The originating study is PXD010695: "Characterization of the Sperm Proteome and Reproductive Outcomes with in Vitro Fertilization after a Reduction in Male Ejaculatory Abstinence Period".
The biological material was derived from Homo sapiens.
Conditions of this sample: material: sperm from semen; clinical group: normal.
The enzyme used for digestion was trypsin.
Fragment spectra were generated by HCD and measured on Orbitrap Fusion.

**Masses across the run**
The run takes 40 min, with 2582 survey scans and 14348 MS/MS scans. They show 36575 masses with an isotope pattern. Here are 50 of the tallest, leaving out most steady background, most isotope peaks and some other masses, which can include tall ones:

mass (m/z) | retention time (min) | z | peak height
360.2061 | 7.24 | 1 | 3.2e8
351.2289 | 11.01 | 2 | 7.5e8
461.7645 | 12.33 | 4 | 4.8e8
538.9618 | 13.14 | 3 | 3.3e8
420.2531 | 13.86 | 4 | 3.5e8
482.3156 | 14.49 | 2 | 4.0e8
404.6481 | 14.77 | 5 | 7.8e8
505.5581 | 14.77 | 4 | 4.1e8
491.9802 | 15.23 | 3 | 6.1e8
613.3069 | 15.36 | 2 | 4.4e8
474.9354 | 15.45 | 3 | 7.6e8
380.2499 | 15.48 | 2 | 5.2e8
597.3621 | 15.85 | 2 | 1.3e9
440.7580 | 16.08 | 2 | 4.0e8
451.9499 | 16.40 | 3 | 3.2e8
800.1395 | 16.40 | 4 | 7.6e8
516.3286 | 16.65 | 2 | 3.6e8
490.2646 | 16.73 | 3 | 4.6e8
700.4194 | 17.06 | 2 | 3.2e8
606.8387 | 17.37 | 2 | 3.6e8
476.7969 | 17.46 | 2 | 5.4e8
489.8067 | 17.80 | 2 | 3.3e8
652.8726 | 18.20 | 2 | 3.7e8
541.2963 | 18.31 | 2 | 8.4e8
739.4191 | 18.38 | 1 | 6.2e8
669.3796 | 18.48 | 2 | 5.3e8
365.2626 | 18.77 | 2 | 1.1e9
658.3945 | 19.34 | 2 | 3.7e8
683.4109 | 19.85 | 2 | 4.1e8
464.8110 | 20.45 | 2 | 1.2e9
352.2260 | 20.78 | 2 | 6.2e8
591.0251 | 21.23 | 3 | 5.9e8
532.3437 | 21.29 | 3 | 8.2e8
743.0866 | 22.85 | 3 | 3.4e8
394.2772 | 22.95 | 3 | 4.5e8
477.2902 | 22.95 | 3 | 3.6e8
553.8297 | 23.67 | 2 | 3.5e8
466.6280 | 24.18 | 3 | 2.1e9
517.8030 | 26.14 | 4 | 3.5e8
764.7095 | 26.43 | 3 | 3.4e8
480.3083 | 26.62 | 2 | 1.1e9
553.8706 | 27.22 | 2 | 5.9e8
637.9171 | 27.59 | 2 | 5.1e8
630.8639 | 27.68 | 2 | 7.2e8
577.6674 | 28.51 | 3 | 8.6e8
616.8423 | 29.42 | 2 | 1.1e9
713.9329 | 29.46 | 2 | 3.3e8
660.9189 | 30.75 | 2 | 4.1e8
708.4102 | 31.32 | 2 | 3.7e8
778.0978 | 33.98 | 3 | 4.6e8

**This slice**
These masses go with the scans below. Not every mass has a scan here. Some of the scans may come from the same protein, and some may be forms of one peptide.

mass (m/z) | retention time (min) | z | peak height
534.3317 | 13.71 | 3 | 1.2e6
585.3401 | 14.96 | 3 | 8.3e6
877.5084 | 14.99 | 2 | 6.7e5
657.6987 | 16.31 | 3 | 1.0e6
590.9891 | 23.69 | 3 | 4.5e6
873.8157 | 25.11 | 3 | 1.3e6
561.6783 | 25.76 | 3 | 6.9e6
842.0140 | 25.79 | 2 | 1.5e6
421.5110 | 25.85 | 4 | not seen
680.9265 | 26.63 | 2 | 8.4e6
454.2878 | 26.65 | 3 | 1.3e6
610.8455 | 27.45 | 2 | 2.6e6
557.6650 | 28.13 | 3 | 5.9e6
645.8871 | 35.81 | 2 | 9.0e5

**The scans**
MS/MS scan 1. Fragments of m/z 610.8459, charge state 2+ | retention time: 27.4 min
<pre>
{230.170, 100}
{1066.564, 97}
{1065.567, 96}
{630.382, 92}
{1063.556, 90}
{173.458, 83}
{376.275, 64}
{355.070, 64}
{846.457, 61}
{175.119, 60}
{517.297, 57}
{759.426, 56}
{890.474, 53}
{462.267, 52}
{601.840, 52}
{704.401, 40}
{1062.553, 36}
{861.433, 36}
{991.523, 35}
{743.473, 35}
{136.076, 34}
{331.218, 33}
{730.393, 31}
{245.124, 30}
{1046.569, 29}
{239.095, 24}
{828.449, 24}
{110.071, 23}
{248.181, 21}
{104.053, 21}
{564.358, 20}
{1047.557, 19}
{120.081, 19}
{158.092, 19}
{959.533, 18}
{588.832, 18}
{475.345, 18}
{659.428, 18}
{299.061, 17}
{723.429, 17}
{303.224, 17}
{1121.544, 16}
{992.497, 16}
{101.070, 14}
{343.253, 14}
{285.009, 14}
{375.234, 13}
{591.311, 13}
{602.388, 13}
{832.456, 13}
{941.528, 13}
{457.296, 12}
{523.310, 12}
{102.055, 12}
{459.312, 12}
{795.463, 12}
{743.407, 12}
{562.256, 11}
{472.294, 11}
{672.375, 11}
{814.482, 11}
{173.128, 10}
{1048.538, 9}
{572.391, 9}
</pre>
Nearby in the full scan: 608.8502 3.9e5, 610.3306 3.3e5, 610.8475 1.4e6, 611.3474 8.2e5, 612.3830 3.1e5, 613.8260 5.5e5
Leading candidate: [+229.1629]-TWIESLSR
Posterior probability: 99%
Next best: n/a
Source protein: Cilia- and flagella-associated protein 46 (CFAP46, Q8IYW2)
Fragment annotation:
<pre>
{230.170, 100} = tag ion
{1066.564, 97} = none
{1065.567, 96} = none
{630.382, 92} = b3+
{1063.556, 90} = none
{173.458, 83} = none
{376.275, 64} = none
{355.070, 64} = none
{846.457, 61} = b5+
{175.119, 60} = y1+
{517.297, 57} = b2+
{759.426, 56} = b4+
{890.474, 53} = y7+
{462.267, 52} = y4+
{601.840, 52} = precursor-H2O++
{704.401, 40} = none
{1062.553, 36} = none
{861.433, 36} = none
{991.523, 35} = none
{743.473, 35} = none
{136.076, 34} = none
{331.218, 33} = b1+
{730.393, 31} = none
{245.124, 30} = y2-NH3+
{1046.569, 29} = b7+
{239.095, 24} = none
{828.449, 24} = b5-H2O+
{110.071, 23} = none
{248.181, 21} = none
{104.053, 21} = none
{564.358, 20} = none
{1047.557, 19} = none
{120.081, 19} = none
{158.092, 19} = y1-NH3+
{959.533, 18} = b6+
{588.832, 18} = none
{475.345, 18} = none
{659.428, 18} = none
{299.061, 17} = none
{723.429, 17} = none
{303.224, 17} = a1+
{1121.544, 16} = none
{992.497, 16} = none
{101.070, 14} = none
{343.253, 14} = none
{285.009, 14} = none
{375.234, 13} = y3+
{591.311, 13} = y5+
{602.388, 13} = a3+
{832.456, 13} = none
{941.528, 13} = b6-H2O+
{457.296, 12} = none
{523.310, 12} = none
{102.055, 12} = imm E
{459.312, 12} = none
{795.463, 12} = none
{743.407, 12} = none
{562.256, 11} = none
{472.294, 11} = none
{672.375, 11} = none
{814.482, 11} = none
{173.128, 10} = none
{1048.538, 9} = none
{572.391, 9} = none
</pre>

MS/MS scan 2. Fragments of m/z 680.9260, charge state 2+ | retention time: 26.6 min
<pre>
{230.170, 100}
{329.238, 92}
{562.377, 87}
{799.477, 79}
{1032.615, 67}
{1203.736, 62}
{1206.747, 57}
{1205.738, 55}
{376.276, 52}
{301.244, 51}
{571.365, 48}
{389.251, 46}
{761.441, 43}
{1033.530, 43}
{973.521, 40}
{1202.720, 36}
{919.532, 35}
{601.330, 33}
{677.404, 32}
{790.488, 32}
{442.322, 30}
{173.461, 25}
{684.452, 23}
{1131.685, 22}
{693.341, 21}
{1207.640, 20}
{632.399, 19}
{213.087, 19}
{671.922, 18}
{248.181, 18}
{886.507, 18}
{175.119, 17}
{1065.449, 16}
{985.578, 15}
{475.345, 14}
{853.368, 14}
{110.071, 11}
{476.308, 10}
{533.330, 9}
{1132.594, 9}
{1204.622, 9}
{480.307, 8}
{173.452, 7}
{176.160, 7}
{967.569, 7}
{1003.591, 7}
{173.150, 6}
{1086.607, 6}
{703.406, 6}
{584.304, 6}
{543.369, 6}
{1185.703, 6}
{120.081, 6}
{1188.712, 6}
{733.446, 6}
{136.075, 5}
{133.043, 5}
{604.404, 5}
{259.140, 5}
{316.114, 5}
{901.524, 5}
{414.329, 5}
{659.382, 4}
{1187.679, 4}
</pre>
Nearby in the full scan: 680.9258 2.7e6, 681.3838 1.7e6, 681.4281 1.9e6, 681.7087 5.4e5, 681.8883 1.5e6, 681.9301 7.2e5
Leading candidate: [+229.1629]-VLELDSVK[+229.1629]
Posterior probability: 99%
Next best: n/a
Source protein: Serine/threonine-protein phosphatase 2A 65 kDa regulatory subunit A beta isoform (PPP2R1B, P30154)
Fragment annotation:
<pre>
{230.170, 100} = tag ion
{329.238, 92} = b1+
{562.377, 87} = y3+
{799.477, 79} = b5+
{1032.615, 67} = y7+
{1203.736, 62} = none
{1206.747, 57} = none
{1205.738, 55} = none
{376.276, 52} = y1+
{301.244, 51} = a1+
{571.365, 48} = b3+
{389.251, 46} = none
{761.441, 43} = none
{1033.530, 43} = none
{973.521, 40} = none
{1202.720, 36} = none
{919.532, 35} = y6+
{601.330, 33} = none
{677.404, 32} = y4+
{790.488, 32} = y5+
{442.322, 30} = b2+
{173.461, 25} = none
{684.452, 23} = b4+
{1131.685, 22} = none
{693.341, 21} = none
{1207.640, 20} = none
{632.399, 19} = none
{213.087, 19} = none
{671.922, 18} = precursor-H2O++
{248.181, 18} = none
{886.507, 18} = b6+
{175.119, 17} = none
{1065.449, 16} = none
{985.578, 15} = b7+
{475.345, 14} = y2+
{853.368, 14} = none
{110.071, 11} = none
{476.308, 10} = none
{533.330, 9} = none
{1132.594, 9} = none
{1204.622, 9} = none
{480.307, 8} = none
{173.452, 7} = none
{176.160, 7} = none
{967.569, 7} = b7-H2O+
{1003.591, 7} = none
{173.150, 6} = none
{1086.607, 6} = none
{703.406, 6} = none
{584.304, 6} = none
{543.369, 6} = a3+
{1185.703, 6} = none
{120.081, 6} = none
{1188.712, 6} = none
{733.446, 6} = none
{136.075, 5} = none
{133.043, 5} = none
{604.404, 5} = none
{259.140, 5} = none
{316.114, 5} = none
{901.524, 5} = y6-H2O+
{414.329, 5} = a2+
{659.382, 4} = none
{1187.679, 4} = none
</pre>

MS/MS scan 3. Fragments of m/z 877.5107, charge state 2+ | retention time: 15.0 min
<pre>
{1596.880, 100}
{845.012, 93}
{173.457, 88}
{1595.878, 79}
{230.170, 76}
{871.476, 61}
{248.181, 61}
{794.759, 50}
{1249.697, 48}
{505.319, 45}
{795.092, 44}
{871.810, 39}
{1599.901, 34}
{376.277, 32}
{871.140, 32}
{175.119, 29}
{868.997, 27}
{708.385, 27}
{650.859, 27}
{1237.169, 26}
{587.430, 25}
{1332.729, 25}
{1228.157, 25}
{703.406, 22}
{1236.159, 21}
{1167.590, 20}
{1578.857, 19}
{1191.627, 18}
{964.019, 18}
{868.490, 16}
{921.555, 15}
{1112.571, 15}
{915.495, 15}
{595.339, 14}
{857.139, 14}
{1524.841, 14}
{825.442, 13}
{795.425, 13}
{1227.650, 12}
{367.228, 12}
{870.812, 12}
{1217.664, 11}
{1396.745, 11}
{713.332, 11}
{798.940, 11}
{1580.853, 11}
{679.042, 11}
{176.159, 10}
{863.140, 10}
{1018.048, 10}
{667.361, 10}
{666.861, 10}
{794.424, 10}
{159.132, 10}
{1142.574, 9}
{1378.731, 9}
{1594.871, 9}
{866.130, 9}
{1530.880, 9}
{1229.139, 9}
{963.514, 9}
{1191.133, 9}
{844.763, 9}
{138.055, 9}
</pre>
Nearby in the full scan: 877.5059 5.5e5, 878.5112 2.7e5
Leading candidate: [+229.1629]-K[+229.1629]GYNVNDEK[+229.1629]
Posterior probability: 90%
Next best: n/a
Source protein: Brain acid soluble protein 1 (BASP1, P80723)
Fragment annotation:
<pre>
{1596.880, 100} = none
{845.012, 93} = none
{173.457, 88} = none
{1595.878, 79} = none
{230.170, 76} = tag ion
{871.476, 61} = none
{248.181, 61} = none
{794.759, 50} = none
{1249.697, 48} = b7+
{505.319, 45} = y2+
{795.092, 44} = none
{871.810, 39} = none
{1599.901, 34} = none
{376.277, 32} = y1+
{871.140, 32} = none
{175.119, 29} = none
{868.997, 27} = precursor-NH3++
{708.385, 27} = none
{650.859, 27} = none
{1237.169, 26} = none
{587.430, 25} = b1+
{1332.729, 25} = none
{1228.157, 25} = none
{703.406, 22} = none
{1236.159, 21} = none
{1167.590, 20} = y8+
{1578.857, 19} = none
{1191.627, 18} = none
{964.019, 18} = none
{868.490, 16} = none
{921.555, 15} = b4+
{1112.571, 15} = none
{915.495, 15} = none
{595.339, 14} = none
{857.139, 14} = none
{1524.841, 14} = none
{825.442, 13} = none
{795.425, 13} = none
{1227.650, 12} = none
{367.228, 12} = none
{870.812, 12} = none
{1217.664, 11} = none
{1396.745, 11} = none
{713.332, 11} = none
{798.940, 11} = none
{1580.853, 11} = none
{679.042, 11} = none
{176.159, 10} = none
{863.140, 10} = none
{1018.048, 10} = none
{667.361, 10} = none
{666.861, 10} = none
{794.424, 10} = none
{159.132, 10} = none
{1142.574, 9} = none
{1378.731, 9} = b8+
{1594.871, 9} = none
{866.130, 9} = none
{1530.880, 9} = none
{1229.139, 9} = none
{963.514, 9} = none
{1191.133, 9} = none
{844.763, 9} = none
{138.055, 9} = none
</pre>

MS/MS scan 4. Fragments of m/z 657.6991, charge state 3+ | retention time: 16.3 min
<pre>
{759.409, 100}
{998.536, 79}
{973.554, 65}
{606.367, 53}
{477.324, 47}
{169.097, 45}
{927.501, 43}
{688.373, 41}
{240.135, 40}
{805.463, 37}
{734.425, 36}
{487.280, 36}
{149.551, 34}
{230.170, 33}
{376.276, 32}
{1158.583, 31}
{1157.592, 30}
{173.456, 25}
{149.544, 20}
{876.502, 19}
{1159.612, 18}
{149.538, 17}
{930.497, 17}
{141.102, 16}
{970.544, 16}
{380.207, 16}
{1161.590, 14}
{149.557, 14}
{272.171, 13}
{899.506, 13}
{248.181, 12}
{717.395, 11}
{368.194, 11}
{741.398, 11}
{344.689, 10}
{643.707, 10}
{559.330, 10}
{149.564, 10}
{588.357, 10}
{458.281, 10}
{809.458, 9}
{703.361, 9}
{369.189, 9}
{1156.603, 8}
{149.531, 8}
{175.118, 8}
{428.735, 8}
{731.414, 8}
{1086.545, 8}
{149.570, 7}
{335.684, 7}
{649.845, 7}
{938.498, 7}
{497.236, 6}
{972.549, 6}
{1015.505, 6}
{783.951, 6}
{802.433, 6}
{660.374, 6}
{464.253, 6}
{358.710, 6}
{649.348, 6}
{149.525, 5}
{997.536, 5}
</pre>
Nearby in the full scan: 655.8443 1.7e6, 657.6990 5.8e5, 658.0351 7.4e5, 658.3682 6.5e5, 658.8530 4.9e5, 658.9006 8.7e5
Leading candidate: [+229.1629]-K[+100.0160]TEAPAAPAAQETK[+229.1629]
Posterior probability: 90%
Next best: n/a
Source protein: Brain acid soluble protein 1 (BASP1, P80723)
Fragment annotation:
<pre>
{759.409, 100} = b4+
{998.536, 79} = b7+
{973.554, 65} = y7+
{606.367, 53} = y3+
{477.324, 47} = y2+
{169.097, 45} = int. AP
{927.501, 43} = b6+
{688.373, 41} = b3+
{240.135, 40} = int. APA
{805.463, 37} = y5+
{734.425, 36} = y4+
{487.280, 36} = y7++
{149.551, 34} = none
{230.170, 33} = tag ion
{376.276, 32} = y1+
{1158.583, 31} = none
{1157.592, 30} = none
{173.456, 25} = none
{149.544, 20} = none
{876.502, 19} = y6+
{1159.612, 18} = none
{149.538, 17} = none
{930.497, 17} = none
{141.102, 16} = int. AP-CO
{970.544, 16} = a7+
{380.207, 16} = b4++
{1161.590, 14} = none
{149.557, 14} = none
{272.171, 13} = none
{899.506, 13} = a6+
{248.181, 12} = none
{717.395, 11} = y4-NH3+
{368.194, 11} = int. PAAQ
{741.398, 11} = b4-H2O+
{344.689, 10} = b3++
{643.707, 10} = none
{559.330, 10} = b2+
{149.564, 10} = none
{588.357, 10} = y3-H2O+
{458.281, 10} = b1+
{809.458, 9} = none
{703.361, 9} = none
{369.189, 9} = none
{1156.603, 8} = none
{149.531, 8} = none
{175.118, 8} = none
{428.735, 8} = b5++
{731.414, 8} = a4+
{1086.545, 8} = none
{149.570, 7} = none
{335.684, 7} = b3-H2O++
{649.845, 7} = none
{938.498, 7} = none
{497.236, 6} = int. PAAQE
{972.549, 6} = none
{1015.505, 6} = none
{783.951, 6} = none
{802.433, 6} = none
{660.374, 6} = a3+
{464.253, 6} = b6++
{358.710, 6} = y4-H2O++
{649.348, 6} = none
{149.525, 5} = none
{997.536, 5} = none
</pre>

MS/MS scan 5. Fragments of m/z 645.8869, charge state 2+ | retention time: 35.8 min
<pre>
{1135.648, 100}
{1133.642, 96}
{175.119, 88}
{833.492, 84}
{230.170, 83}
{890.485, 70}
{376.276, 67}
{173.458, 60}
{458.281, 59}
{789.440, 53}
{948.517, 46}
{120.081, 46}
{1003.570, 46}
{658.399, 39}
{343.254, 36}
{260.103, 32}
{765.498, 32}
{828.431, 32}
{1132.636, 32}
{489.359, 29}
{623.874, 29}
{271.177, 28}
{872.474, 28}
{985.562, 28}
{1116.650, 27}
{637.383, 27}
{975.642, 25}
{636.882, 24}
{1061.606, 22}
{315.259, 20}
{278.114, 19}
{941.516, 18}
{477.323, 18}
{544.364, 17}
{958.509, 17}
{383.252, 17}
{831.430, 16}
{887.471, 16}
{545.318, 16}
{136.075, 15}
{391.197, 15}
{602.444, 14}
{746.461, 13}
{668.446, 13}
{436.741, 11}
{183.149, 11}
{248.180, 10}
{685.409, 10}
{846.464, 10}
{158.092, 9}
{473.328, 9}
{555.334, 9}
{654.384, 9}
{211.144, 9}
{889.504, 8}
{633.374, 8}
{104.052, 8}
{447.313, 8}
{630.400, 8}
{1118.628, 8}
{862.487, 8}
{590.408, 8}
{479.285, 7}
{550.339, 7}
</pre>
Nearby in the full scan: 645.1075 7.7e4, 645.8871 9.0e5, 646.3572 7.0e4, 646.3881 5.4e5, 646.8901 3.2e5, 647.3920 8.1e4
Leading candidate: [+229.1629]-LDSLMTLLR
Posterior probability: 99%
Next best: n/a
Source protein: Cilia- and flagella-associated protein 46 (CFAP46, Q8IYW2)
Fragment annotation:
<pre>
{1135.648, 100} = none
{1133.642, 96} = none
{175.119, 88} = y1+
{833.492, 84} = y7+
{230.170, 83} = tag ion
{890.485, 70} = b6+
{376.276, 67} = none
{173.458, 60} = none
{458.281, 59} = b2+
{789.440, 53} = b5+
{948.517, 46} = y8+
{120.081, 46} = none
{1003.570, 46} = b7+
{658.399, 39} = b4+
{343.254, 36} = b1+
{260.103, 32} = none
{765.498, 32} = none
{828.431, 32} = none
{1132.636, 32} = none
{489.359, 29} = none
{623.874, 29} = none
{271.177, 28} = y2-NH3+
{872.474, 28} = b6-H2O+
{985.562, 28} = b7-H2O+
{1116.650, 27} = b8+
{637.383, 27} = precursor-H2O++ 13C
{975.642, 25} = none
{636.882, 24} = precursor-H2O++
{1061.606, 22} = none
{315.259, 20} = a1+
{278.114, 19} = none
{941.516, 18} = none
{477.323, 18} = none
{544.364, 17} = none
{958.509, 17} = none
{383.252, 17} = none
{831.430, 16} = none
{887.471, 16} = none
{545.318, 16} = b3+
{136.075, 15} = none
{391.197, 15} = none
{602.444, 14} = none
{746.461, 13} = y6+
{668.446, 13} = none
{436.741, 11} = none
{183.149, 11} = none
{248.180, 10} = none
{685.409, 10} = none
{846.464, 10} = none
{158.092, 9} = y1-NH3+
{473.328, 9} = none
{555.334, 9} = none
{654.384, 9} = none
{211.144, 9} = none
{889.504, 8} = none
{633.374, 8} = y5+
{104.052, 8} = imm M
{447.313, 8} = none
{630.400, 8} = a4+
{1118.628, 8} = none
{862.487, 8} = a6+
{590.408, 8} = none
{479.285, 7} = none
{550.339, 7} = none
</pre>

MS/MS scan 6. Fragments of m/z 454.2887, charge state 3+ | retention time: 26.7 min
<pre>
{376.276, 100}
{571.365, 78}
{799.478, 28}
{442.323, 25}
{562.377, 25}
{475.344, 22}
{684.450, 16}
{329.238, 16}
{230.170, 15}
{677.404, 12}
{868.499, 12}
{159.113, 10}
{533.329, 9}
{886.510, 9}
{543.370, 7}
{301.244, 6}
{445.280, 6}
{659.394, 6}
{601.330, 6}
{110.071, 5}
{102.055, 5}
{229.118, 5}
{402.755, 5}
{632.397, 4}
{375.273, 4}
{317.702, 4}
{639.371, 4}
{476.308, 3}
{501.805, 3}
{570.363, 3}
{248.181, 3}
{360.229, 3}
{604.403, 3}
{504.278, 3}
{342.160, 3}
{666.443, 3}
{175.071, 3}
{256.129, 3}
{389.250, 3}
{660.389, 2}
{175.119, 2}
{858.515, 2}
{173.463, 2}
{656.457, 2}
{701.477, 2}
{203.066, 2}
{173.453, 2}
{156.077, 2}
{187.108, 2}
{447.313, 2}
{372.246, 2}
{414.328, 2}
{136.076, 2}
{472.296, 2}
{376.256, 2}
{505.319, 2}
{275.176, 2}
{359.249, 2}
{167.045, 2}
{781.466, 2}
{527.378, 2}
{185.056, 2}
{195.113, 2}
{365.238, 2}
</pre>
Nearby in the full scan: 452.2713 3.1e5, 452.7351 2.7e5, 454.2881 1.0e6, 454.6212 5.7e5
The same neutral mass as scan 2, in a different charge state and at about the same time. The peaks in common include scan 2's b3+, b4+, b5+, b6+, y1+, y2+, y3+ and y4+.
Leading candidate: [+229.1629]-VLELDSVK[+229.1629]
Posterior probability: 99%
Next best: n/a
Source protein: Serine/threonine-protein phosphatase 2A 65 kDa regulatory subunit A beta isoform (PPP2R1B, P30154)
Fragment annotation:
<pre>
{376.276, 100} = y1+
{571.365, 78} = b3+
{799.478, 28} = b5+
{442.323, 25} = b2+
{562.377, 25} = y3+
{475.344, 22} = y2+
{684.450, 16} = b4+
{329.238, 16} = b1+
{230.170, 15} = tag ion
{677.404, 12} = y4+
{868.499, 12} = b6-H2O+
{159.113, 10} = int. SV-CO
{533.329, 9} = none
{886.510, 9} = b6+
{543.370, 7} = a3+
{301.244, 6} = a1+
{445.280, 6} = none
{659.394, 6} = y4-H2O+
{601.330, 6} = none
{110.071, 5} = none
{102.055, 5} = imm E
{229.118, 5} = int. LD
{402.755, 5} = none
{632.397, 4} = none
{375.273, 4} = none
{317.702, 4} = none
{639.371, 4} = none
{476.308, 3} = none
{501.805, 3} = none
{570.363, 3} = none
{248.181, 3} = none
{360.229, 3} = none
{604.403, 3} = none
{504.278, 3} = none
{342.160, 3} = none
{666.443, 3} = b4-H2O+
{175.071, 3} = int. DS-CO
{256.129, 3} = none
{389.250, 3} = none
{660.389, 2} = none
{175.119, 2} = none
{858.515, 2} = a6+
{173.463, 2} = none
{656.457, 2} = a4+
{701.477, 2} = none
{203.066, 2} = int. DS
{173.453, 2} = none
{156.077, 2} = none
{187.108, 2} = int. SV
{447.313, 2} = none
{372.246, 2} = none
{414.328, 2} = a2+
{136.076, 2} = none
{472.296, 2} = none
{376.256, 2} = none
{505.319, 2} = none
{275.176, 2} = none
{359.249, 2} = y1-NH3+
{167.045, 2} = none
{781.466, 2} = b5-H2O+
{527.378, 2} = none
{185.056, 2} = int. DS-H2O
{195.113, 2} = none
{365.238, 2} = none
</pre>

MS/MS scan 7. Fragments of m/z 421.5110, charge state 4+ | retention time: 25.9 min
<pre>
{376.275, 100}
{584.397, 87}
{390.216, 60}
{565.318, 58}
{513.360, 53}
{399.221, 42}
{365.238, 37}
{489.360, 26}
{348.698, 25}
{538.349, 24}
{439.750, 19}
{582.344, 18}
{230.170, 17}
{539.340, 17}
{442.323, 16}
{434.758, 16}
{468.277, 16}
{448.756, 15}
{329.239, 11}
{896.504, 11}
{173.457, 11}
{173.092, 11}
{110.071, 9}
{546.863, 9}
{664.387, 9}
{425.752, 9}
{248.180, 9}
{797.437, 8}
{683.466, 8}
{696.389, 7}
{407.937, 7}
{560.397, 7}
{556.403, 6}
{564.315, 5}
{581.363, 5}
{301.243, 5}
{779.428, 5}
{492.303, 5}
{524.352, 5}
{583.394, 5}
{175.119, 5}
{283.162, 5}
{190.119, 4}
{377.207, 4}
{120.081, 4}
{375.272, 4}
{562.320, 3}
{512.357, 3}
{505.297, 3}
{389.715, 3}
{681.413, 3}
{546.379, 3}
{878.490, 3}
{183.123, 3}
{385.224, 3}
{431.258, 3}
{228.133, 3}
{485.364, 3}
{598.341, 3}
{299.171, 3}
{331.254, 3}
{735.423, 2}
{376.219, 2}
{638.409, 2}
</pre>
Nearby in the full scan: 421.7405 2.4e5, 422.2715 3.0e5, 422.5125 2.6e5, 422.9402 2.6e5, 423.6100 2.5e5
Leading candidate: [+229.1629]-THIDTVINALK[+229.1629]
Posterior probability: 99%
Next best: n/a
Source protein: AP-2 complex subunit alpha-1 (AP2A1, O95782)
Fragment annotation:
<pre>
{376.275, 100} = y1+
{584.397, 87} = none
{390.216, 60} = b5-H2O++
{565.318, 58} = none
{513.360, 53} = none
{399.221, 42} = b5++
{365.238, 37} = none
{489.360, 26} = y2+
{348.698, 25} = b4++
{538.349, 24} = none
{439.750, 19} = b6-H2O++
{582.344, 18} = none
{230.170, 17} = tag ion
{539.340, 17} = none
{442.323, 16} = none
{434.758, 16} = none
{468.277, 16} = b2+
{448.756, 15} = b6++
{329.239, 11} = none
{896.504, 11} = b6+
{173.457, 11} = none
{173.092, 11} = none
{110.071, 9} = imm H
{546.863, 9} = none
{664.387, 9} = none
{425.752, 9} = none
{248.180, 9} = none
{797.437, 8} = b5+
{683.466, 8} = none
{696.389, 7} = b4+
{407.937, 7} = none
{560.397, 7} = y3+
{556.403, 6} = none
{564.315, 5} = none
{581.363, 5} = b3+
{301.243, 5} = none
{779.428, 5} = b5-H2O+
{492.303, 5} = none
{524.352, 5} = none
{583.394, 5} = none
{175.119, 5} = none
{283.162, 5} = none
{190.119, 4} = none
{377.207, 4} = none
{120.081, 4} = none
{375.272, 4} = none
{562.320, 3} = b8++
{512.357, 3} = none
{505.297, 3} = b7++
{389.715, 3} = none
{681.413, 3} = none
{546.379, 3} = none
{878.490, 3} = b6-H2O+
{183.123, 3} = none
{385.224, 3} = none
{431.258, 3} = none
{228.133, 3} = int. IN
{485.364, 3} = none
{598.341, 3} = none
{299.171, 3} = int. INA
{331.254, 3} = none
{735.423, 2} = none
{376.219, 2} = none
{638.409, 2} = none
</pre>

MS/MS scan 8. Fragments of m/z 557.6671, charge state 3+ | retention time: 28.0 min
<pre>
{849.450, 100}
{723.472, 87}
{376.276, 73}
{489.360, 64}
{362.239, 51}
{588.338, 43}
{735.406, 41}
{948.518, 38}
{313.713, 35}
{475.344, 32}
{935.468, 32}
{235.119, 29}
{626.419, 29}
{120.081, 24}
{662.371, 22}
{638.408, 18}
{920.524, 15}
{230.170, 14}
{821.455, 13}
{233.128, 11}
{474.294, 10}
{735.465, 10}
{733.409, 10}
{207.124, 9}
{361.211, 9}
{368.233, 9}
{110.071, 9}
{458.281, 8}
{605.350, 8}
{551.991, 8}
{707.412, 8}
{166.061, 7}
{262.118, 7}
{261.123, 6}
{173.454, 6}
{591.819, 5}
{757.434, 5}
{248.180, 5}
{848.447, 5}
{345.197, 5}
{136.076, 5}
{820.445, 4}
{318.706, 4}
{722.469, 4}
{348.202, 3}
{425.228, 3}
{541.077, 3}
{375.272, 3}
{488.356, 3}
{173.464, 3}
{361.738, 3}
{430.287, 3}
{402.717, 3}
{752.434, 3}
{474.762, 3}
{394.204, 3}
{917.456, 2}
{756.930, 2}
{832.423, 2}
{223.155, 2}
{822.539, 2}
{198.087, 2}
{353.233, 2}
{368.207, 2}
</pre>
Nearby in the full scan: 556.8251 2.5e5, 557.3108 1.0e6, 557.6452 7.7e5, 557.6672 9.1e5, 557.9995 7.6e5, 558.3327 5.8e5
Leading candidate: [+229.1629]-MLNFNVPHIK[+229.1629]
Posterior probability: 99%
Next best: n/a
Source protein: Sec1 family domain-containing protein 1 (SCFD1, Q8WVM8)
Fragment annotation:
<pre>
{849.450, 100} = b5+
{723.472, 87} = y4+
{376.276, 73} = y1+
{489.360, 64} = y2+
{362.239, 51} = y4++
{588.338, 43} = b3+
{735.406, 41} = b4+
{948.518, 38} = b6+
{313.713, 35} = y3++
{475.344, 32} = none
{935.468, 32} = none
{235.119, 29} = int. PH
{626.419, 29} = y3+
{120.081, 24} = imm F
{662.371, 22} = none
{638.408, 18} = none
{920.524, 15} = a6+
{230.170, 14} = tag ion
{821.455, 13} = a5+
{233.128, 11} = none
{474.294, 10} = b2+
{735.465, 10} = none
{733.409, 10} = none
{207.124, 9} = int. PH-CO
{361.211, 9} = b1+
{368.233, 9} = none
{110.071, 9} = imm H
{458.281, 8} = none
{605.350, 8} = none
{551.991, 8} = precursor-NH3+++
{707.412, 8} = a4+
{166.061, 7} = none
{262.118, 7} = int. NF
{261.123, 6} = none
{173.454, 6} = none
{591.819, 5} = b8++
{757.434, 5} = none
{248.180, 5} = none
{848.447, 5} = none
{345.197, 5} = none
{136.076, 5} = none
{820.445, 4} = none
{318.706, 4} = none
{722.469, 4} = none
{348.202, 3} = int. PHI
{425.228, 3} = none
{541.077, 3} = none
{375.272, 3} = none
{488.356, 3} = none
{173.464, 3} = none
{361.738, 3} = none
{430.287, 3} = none
{402.717, 3} = none
{752.434, 3} = none
{474.762, 3} = none
{394.204, 3} = none
{917.456, 2} = none
{756.930, 2} = none
{832.423, 2} = b5-NH3+
{223.155, 2} = none
{822.539, 2} = y5+
{198.087, 2} = none
{353.233, 2} = none
{368.207, 2} = none
</pre>
Likely interfering peptide: [+229.1629]-DIFGASDPYVK[+229.1629] [z=3] - b2+ (458.28), y2+ (475.34), b3+ (605.35), y3+ (638.41), b4+ (662.37), b5+ (733.41), y4+ (735.47), b6+ (820.45), b7+ (935.47)

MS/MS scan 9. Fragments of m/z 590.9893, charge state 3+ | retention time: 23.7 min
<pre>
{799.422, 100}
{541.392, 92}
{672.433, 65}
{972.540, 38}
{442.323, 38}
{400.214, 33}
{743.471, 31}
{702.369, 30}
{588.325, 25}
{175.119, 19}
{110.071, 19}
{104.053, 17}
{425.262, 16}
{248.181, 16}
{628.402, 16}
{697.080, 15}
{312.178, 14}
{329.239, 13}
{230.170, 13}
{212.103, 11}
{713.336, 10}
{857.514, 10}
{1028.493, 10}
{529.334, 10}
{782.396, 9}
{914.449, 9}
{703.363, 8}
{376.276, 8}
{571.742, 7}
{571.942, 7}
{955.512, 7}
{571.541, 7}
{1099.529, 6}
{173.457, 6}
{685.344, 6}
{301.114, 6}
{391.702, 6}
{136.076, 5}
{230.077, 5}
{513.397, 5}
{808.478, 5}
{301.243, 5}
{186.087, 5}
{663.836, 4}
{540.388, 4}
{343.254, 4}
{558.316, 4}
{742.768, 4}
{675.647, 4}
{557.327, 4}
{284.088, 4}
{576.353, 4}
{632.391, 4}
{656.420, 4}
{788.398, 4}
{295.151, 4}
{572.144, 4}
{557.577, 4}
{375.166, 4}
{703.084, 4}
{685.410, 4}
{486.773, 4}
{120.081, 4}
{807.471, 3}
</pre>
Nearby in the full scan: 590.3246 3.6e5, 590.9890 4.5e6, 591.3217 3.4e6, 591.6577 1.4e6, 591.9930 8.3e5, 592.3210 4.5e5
Leading candidate: [+229.1629]-VLVMANDPNYLHR
Posterior probability: 99%
Next best: n/a
Source protein: Serine/threonine-protein phosphatase 2A 65 kDa regulatory subunit A beta isoform (PPP2R1B, P30154)
Fragment annotation:
<pre>
{799.422, 100} = y6+
{541.392, 92} = b3+
{672.433, 65} = b4+
{972.540, 38} = b7+
{442.323, 38} = b2+
{400.214, 33} = y6++
{743.471, 31} = b5+
{702.369, 30} = y5+
{588.325, 25} = y4+
{175.119, 19} = y1+
{110.071, 19} = imm H
{104.053, 17} = imm M
{425.262, 16} = y3+
{248.181, 16} = none
{628.402, 16} = none
{697.080, 15} = none
{312.178, 14} = y2+
{329.239, 13} = b1+
{230.170, 13} = tag ion
{212.103, 11} = int. PN
{713.336, 10} = none
{857.514, 10} = b6+
{1028.493, 10} = y8+
{529.334, 10} = none
{782.396, 9} = y6-NH3+
{914.449, 9} = y7+
{703.363, 8} = none
{376.276, 8} = none
{571.742, 7} = none
{571.942, 7} = none
{955.512, 7} = b7-NH3+
{571.541, 7} = none
{1099.529, 6} = y9+
{173.457, 6} = none
{685.344, 6} = y5-NH3+
{301.114, 6} = int. AND
{391.702, 6} = y6-NH3++
{136.076, 5} = imm Y
{230.077, 5} = int. ND
{513.397, 5} = a3+
{808.478, 5} = none
{301.243, 5} = a1+
{186.087, 5} = int. AN
{663.836, 4} = none
{540.388, 4} = none
{343.254, 4} = none
{558.316, 4} = none
{742.768, 4} = none
{675.647, 4} = none
{557.327, 4} = none
{284.088, 4} = none
{576.353, 4} = none
{632.391, 4} = none
{656.420, 4} = none
{788.398, 4} = none
{295.151, 4} = y2-NH3+
{572.144, 4} = none
{557.577, 4} = none
{375.166, 4} = int. PNY
{703.084, 4} = none
{685.410, 4} = none
{486.773, 4} = none
{120.081, 4} = none
{807.471, 3} = none
</pre>

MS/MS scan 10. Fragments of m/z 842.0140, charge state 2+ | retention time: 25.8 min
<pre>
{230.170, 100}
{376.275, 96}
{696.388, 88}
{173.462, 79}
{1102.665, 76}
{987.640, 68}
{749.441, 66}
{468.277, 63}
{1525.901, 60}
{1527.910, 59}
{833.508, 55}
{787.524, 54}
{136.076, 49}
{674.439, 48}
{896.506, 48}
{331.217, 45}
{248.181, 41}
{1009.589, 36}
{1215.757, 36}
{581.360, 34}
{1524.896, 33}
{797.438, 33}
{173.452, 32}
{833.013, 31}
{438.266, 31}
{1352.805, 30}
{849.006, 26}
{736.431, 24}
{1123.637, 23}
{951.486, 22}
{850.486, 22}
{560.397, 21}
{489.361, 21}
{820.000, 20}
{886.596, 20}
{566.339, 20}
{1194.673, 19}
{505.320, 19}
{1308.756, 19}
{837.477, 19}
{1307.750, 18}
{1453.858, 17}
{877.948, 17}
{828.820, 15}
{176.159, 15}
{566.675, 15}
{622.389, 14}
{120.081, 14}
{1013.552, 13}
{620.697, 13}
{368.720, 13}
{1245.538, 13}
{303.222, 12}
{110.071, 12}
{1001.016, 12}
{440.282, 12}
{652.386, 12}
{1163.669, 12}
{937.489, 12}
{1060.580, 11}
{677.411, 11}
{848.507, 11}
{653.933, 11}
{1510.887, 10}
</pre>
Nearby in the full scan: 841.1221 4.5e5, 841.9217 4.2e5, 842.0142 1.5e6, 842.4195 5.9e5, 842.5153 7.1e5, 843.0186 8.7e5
Same neutral mass as scan 7, in a different charge state and at about the same time. The peaks in common include scan 7's b2+, b3+, b4+, b5+, b6+, y1+, y2+ and y3+.
Leading candidate: [+229.1629]-THIDTVINALK[+229.1629]
Posterior probability: 99%
Next best: n/a
Source protein: AP-2 complex subunit alpha-1 (AP2A1, O95782)
Fragment annotation:
<pre>
{230.170, 100} = tag ion
{376.275, 96} = y1+
{696.388, 88} = b4+
{173.462, 79} = none
{1102.665, 76} = y8+
{987.640, 68} = y7+
{749.441, 66} = none
{468.277, 63} = b2+
{1525.901, 60} = none
{1527.910, 59} = none
{833.508, 55} = precursor-NH3++
{787.524, 54} = y5+
{136.076, 49} = none
{674.439, 48} = y4+
{896.506, 48} = b6+
{331.217, 45} = b1+
{248.181, 41} = none
{1009.589, 36} = b7+
{1215.757, 36} = y9+
{581.360, 34} = b3+
{1524.896, 33} = none
{797.438, 33} = b5+
{173.452, 32} = none
{833.013, 31} = precursor-H2O++
{438.266, 31} = none
{1352.805, 30} = y10+
{849.006, 26} = none
{736.431, 24} = none
{1123.637, 23} = b8+
{951.486, 22} = none
{850.486, 22} = none
{560.397, 21} = y3+
{489.361, 21} = y2+
{820.000, 20} = none
{886.596, 20} = y6+
{566.339, 20} = none
{1194.673, 19} = b9+
{505.320, 19} = none
{1308.756, 19} = b10+ 13C
{837.477, 19} = none
{1307.750, 18} = b10+
{1453.858, 17} = none
{877.948, 17} = none
{828.820, 15} = none
{176.159, 15} = none
{566.675, 15} = none
{622.389, 14} = none
{120.081, 14} = none
{1013.552, 13} = none
{620.697, 13} = none
{368.720, 13} = none
{1245.538, 13} = none
{303.222, 12} = a1+
{110.071, 12} = imm H
{1001.016, 12} = none
{440.282, 12} = a2+
{652.386, 12} = none
{1163.669, 12} = none
{937.489, 12} = none
{1060.580, 11} = none
{677.411, 11} = none
{848.507, 11} = none
{653.933, 11} = none
{1510.887, 10} = none
</pre>

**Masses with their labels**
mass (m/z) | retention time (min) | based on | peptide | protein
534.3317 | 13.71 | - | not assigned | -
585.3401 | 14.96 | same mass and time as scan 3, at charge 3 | [+229.1629]-K[+229.1629]GYNVNDEK[+229.1629] | BASP1
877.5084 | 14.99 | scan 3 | [+229.1629]-K[+229.1629]GYNVNDEK[+229.1629] | BASP1
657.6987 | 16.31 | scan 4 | [+229.1629]-K[+100.0160]TEAPAAPAAQETK[+229.1629] | BASP1
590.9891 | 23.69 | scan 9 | [+229.1629]-VLVMANDPNYLHR | PPP2R1B
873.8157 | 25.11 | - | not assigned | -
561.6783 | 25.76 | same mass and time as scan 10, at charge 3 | [+229.1629]-THIDTVINALK[+229.1629] | AP2A1
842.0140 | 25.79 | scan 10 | [+229.1629]-THIDTVINALK[+229.1629] | AP2A1
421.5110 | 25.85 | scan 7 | [+229.1629]-THIDTVINALK[+229.1629] | AP2A1
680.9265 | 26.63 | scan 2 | [+229.1629]-VLELDSVK[+229.1629] | PPP2R1B
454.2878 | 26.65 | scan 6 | [+229.1629]-VLELDSVK[+229.1629] | PPP2R1B
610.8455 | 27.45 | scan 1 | [+229.1629]-TWIESLSR | CFAP46
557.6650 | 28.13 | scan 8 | [+229.1629]-MLNFNVPHIK[+229.1629] | SCFD1
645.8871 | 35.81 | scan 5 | [+229.1629]-LDSLMTLLR | CFAP46

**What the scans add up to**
- Scans 1 and 5: 2 peptides of Cilia- and flagella-associated protein 46 (CFAP46, Q8IYW2). These scans cover residues 417-425 and 708-715 of its 2715 residues.
- Scans 2, 6 and 9: 2 peptides of Serine/threonine-protein phosphatase 2A 65 kDa regulatory subunit A beta isoform (PPP2R1B, P30154). These scans cover residues 207-214 and 498-510 of its 601 residues.
- Scans 3 and 4: 2 peptides of Brain acid soluble protein 1 (BASP1, P80723). These scans cover residues 10-18 and 150-163 of its 227 residues.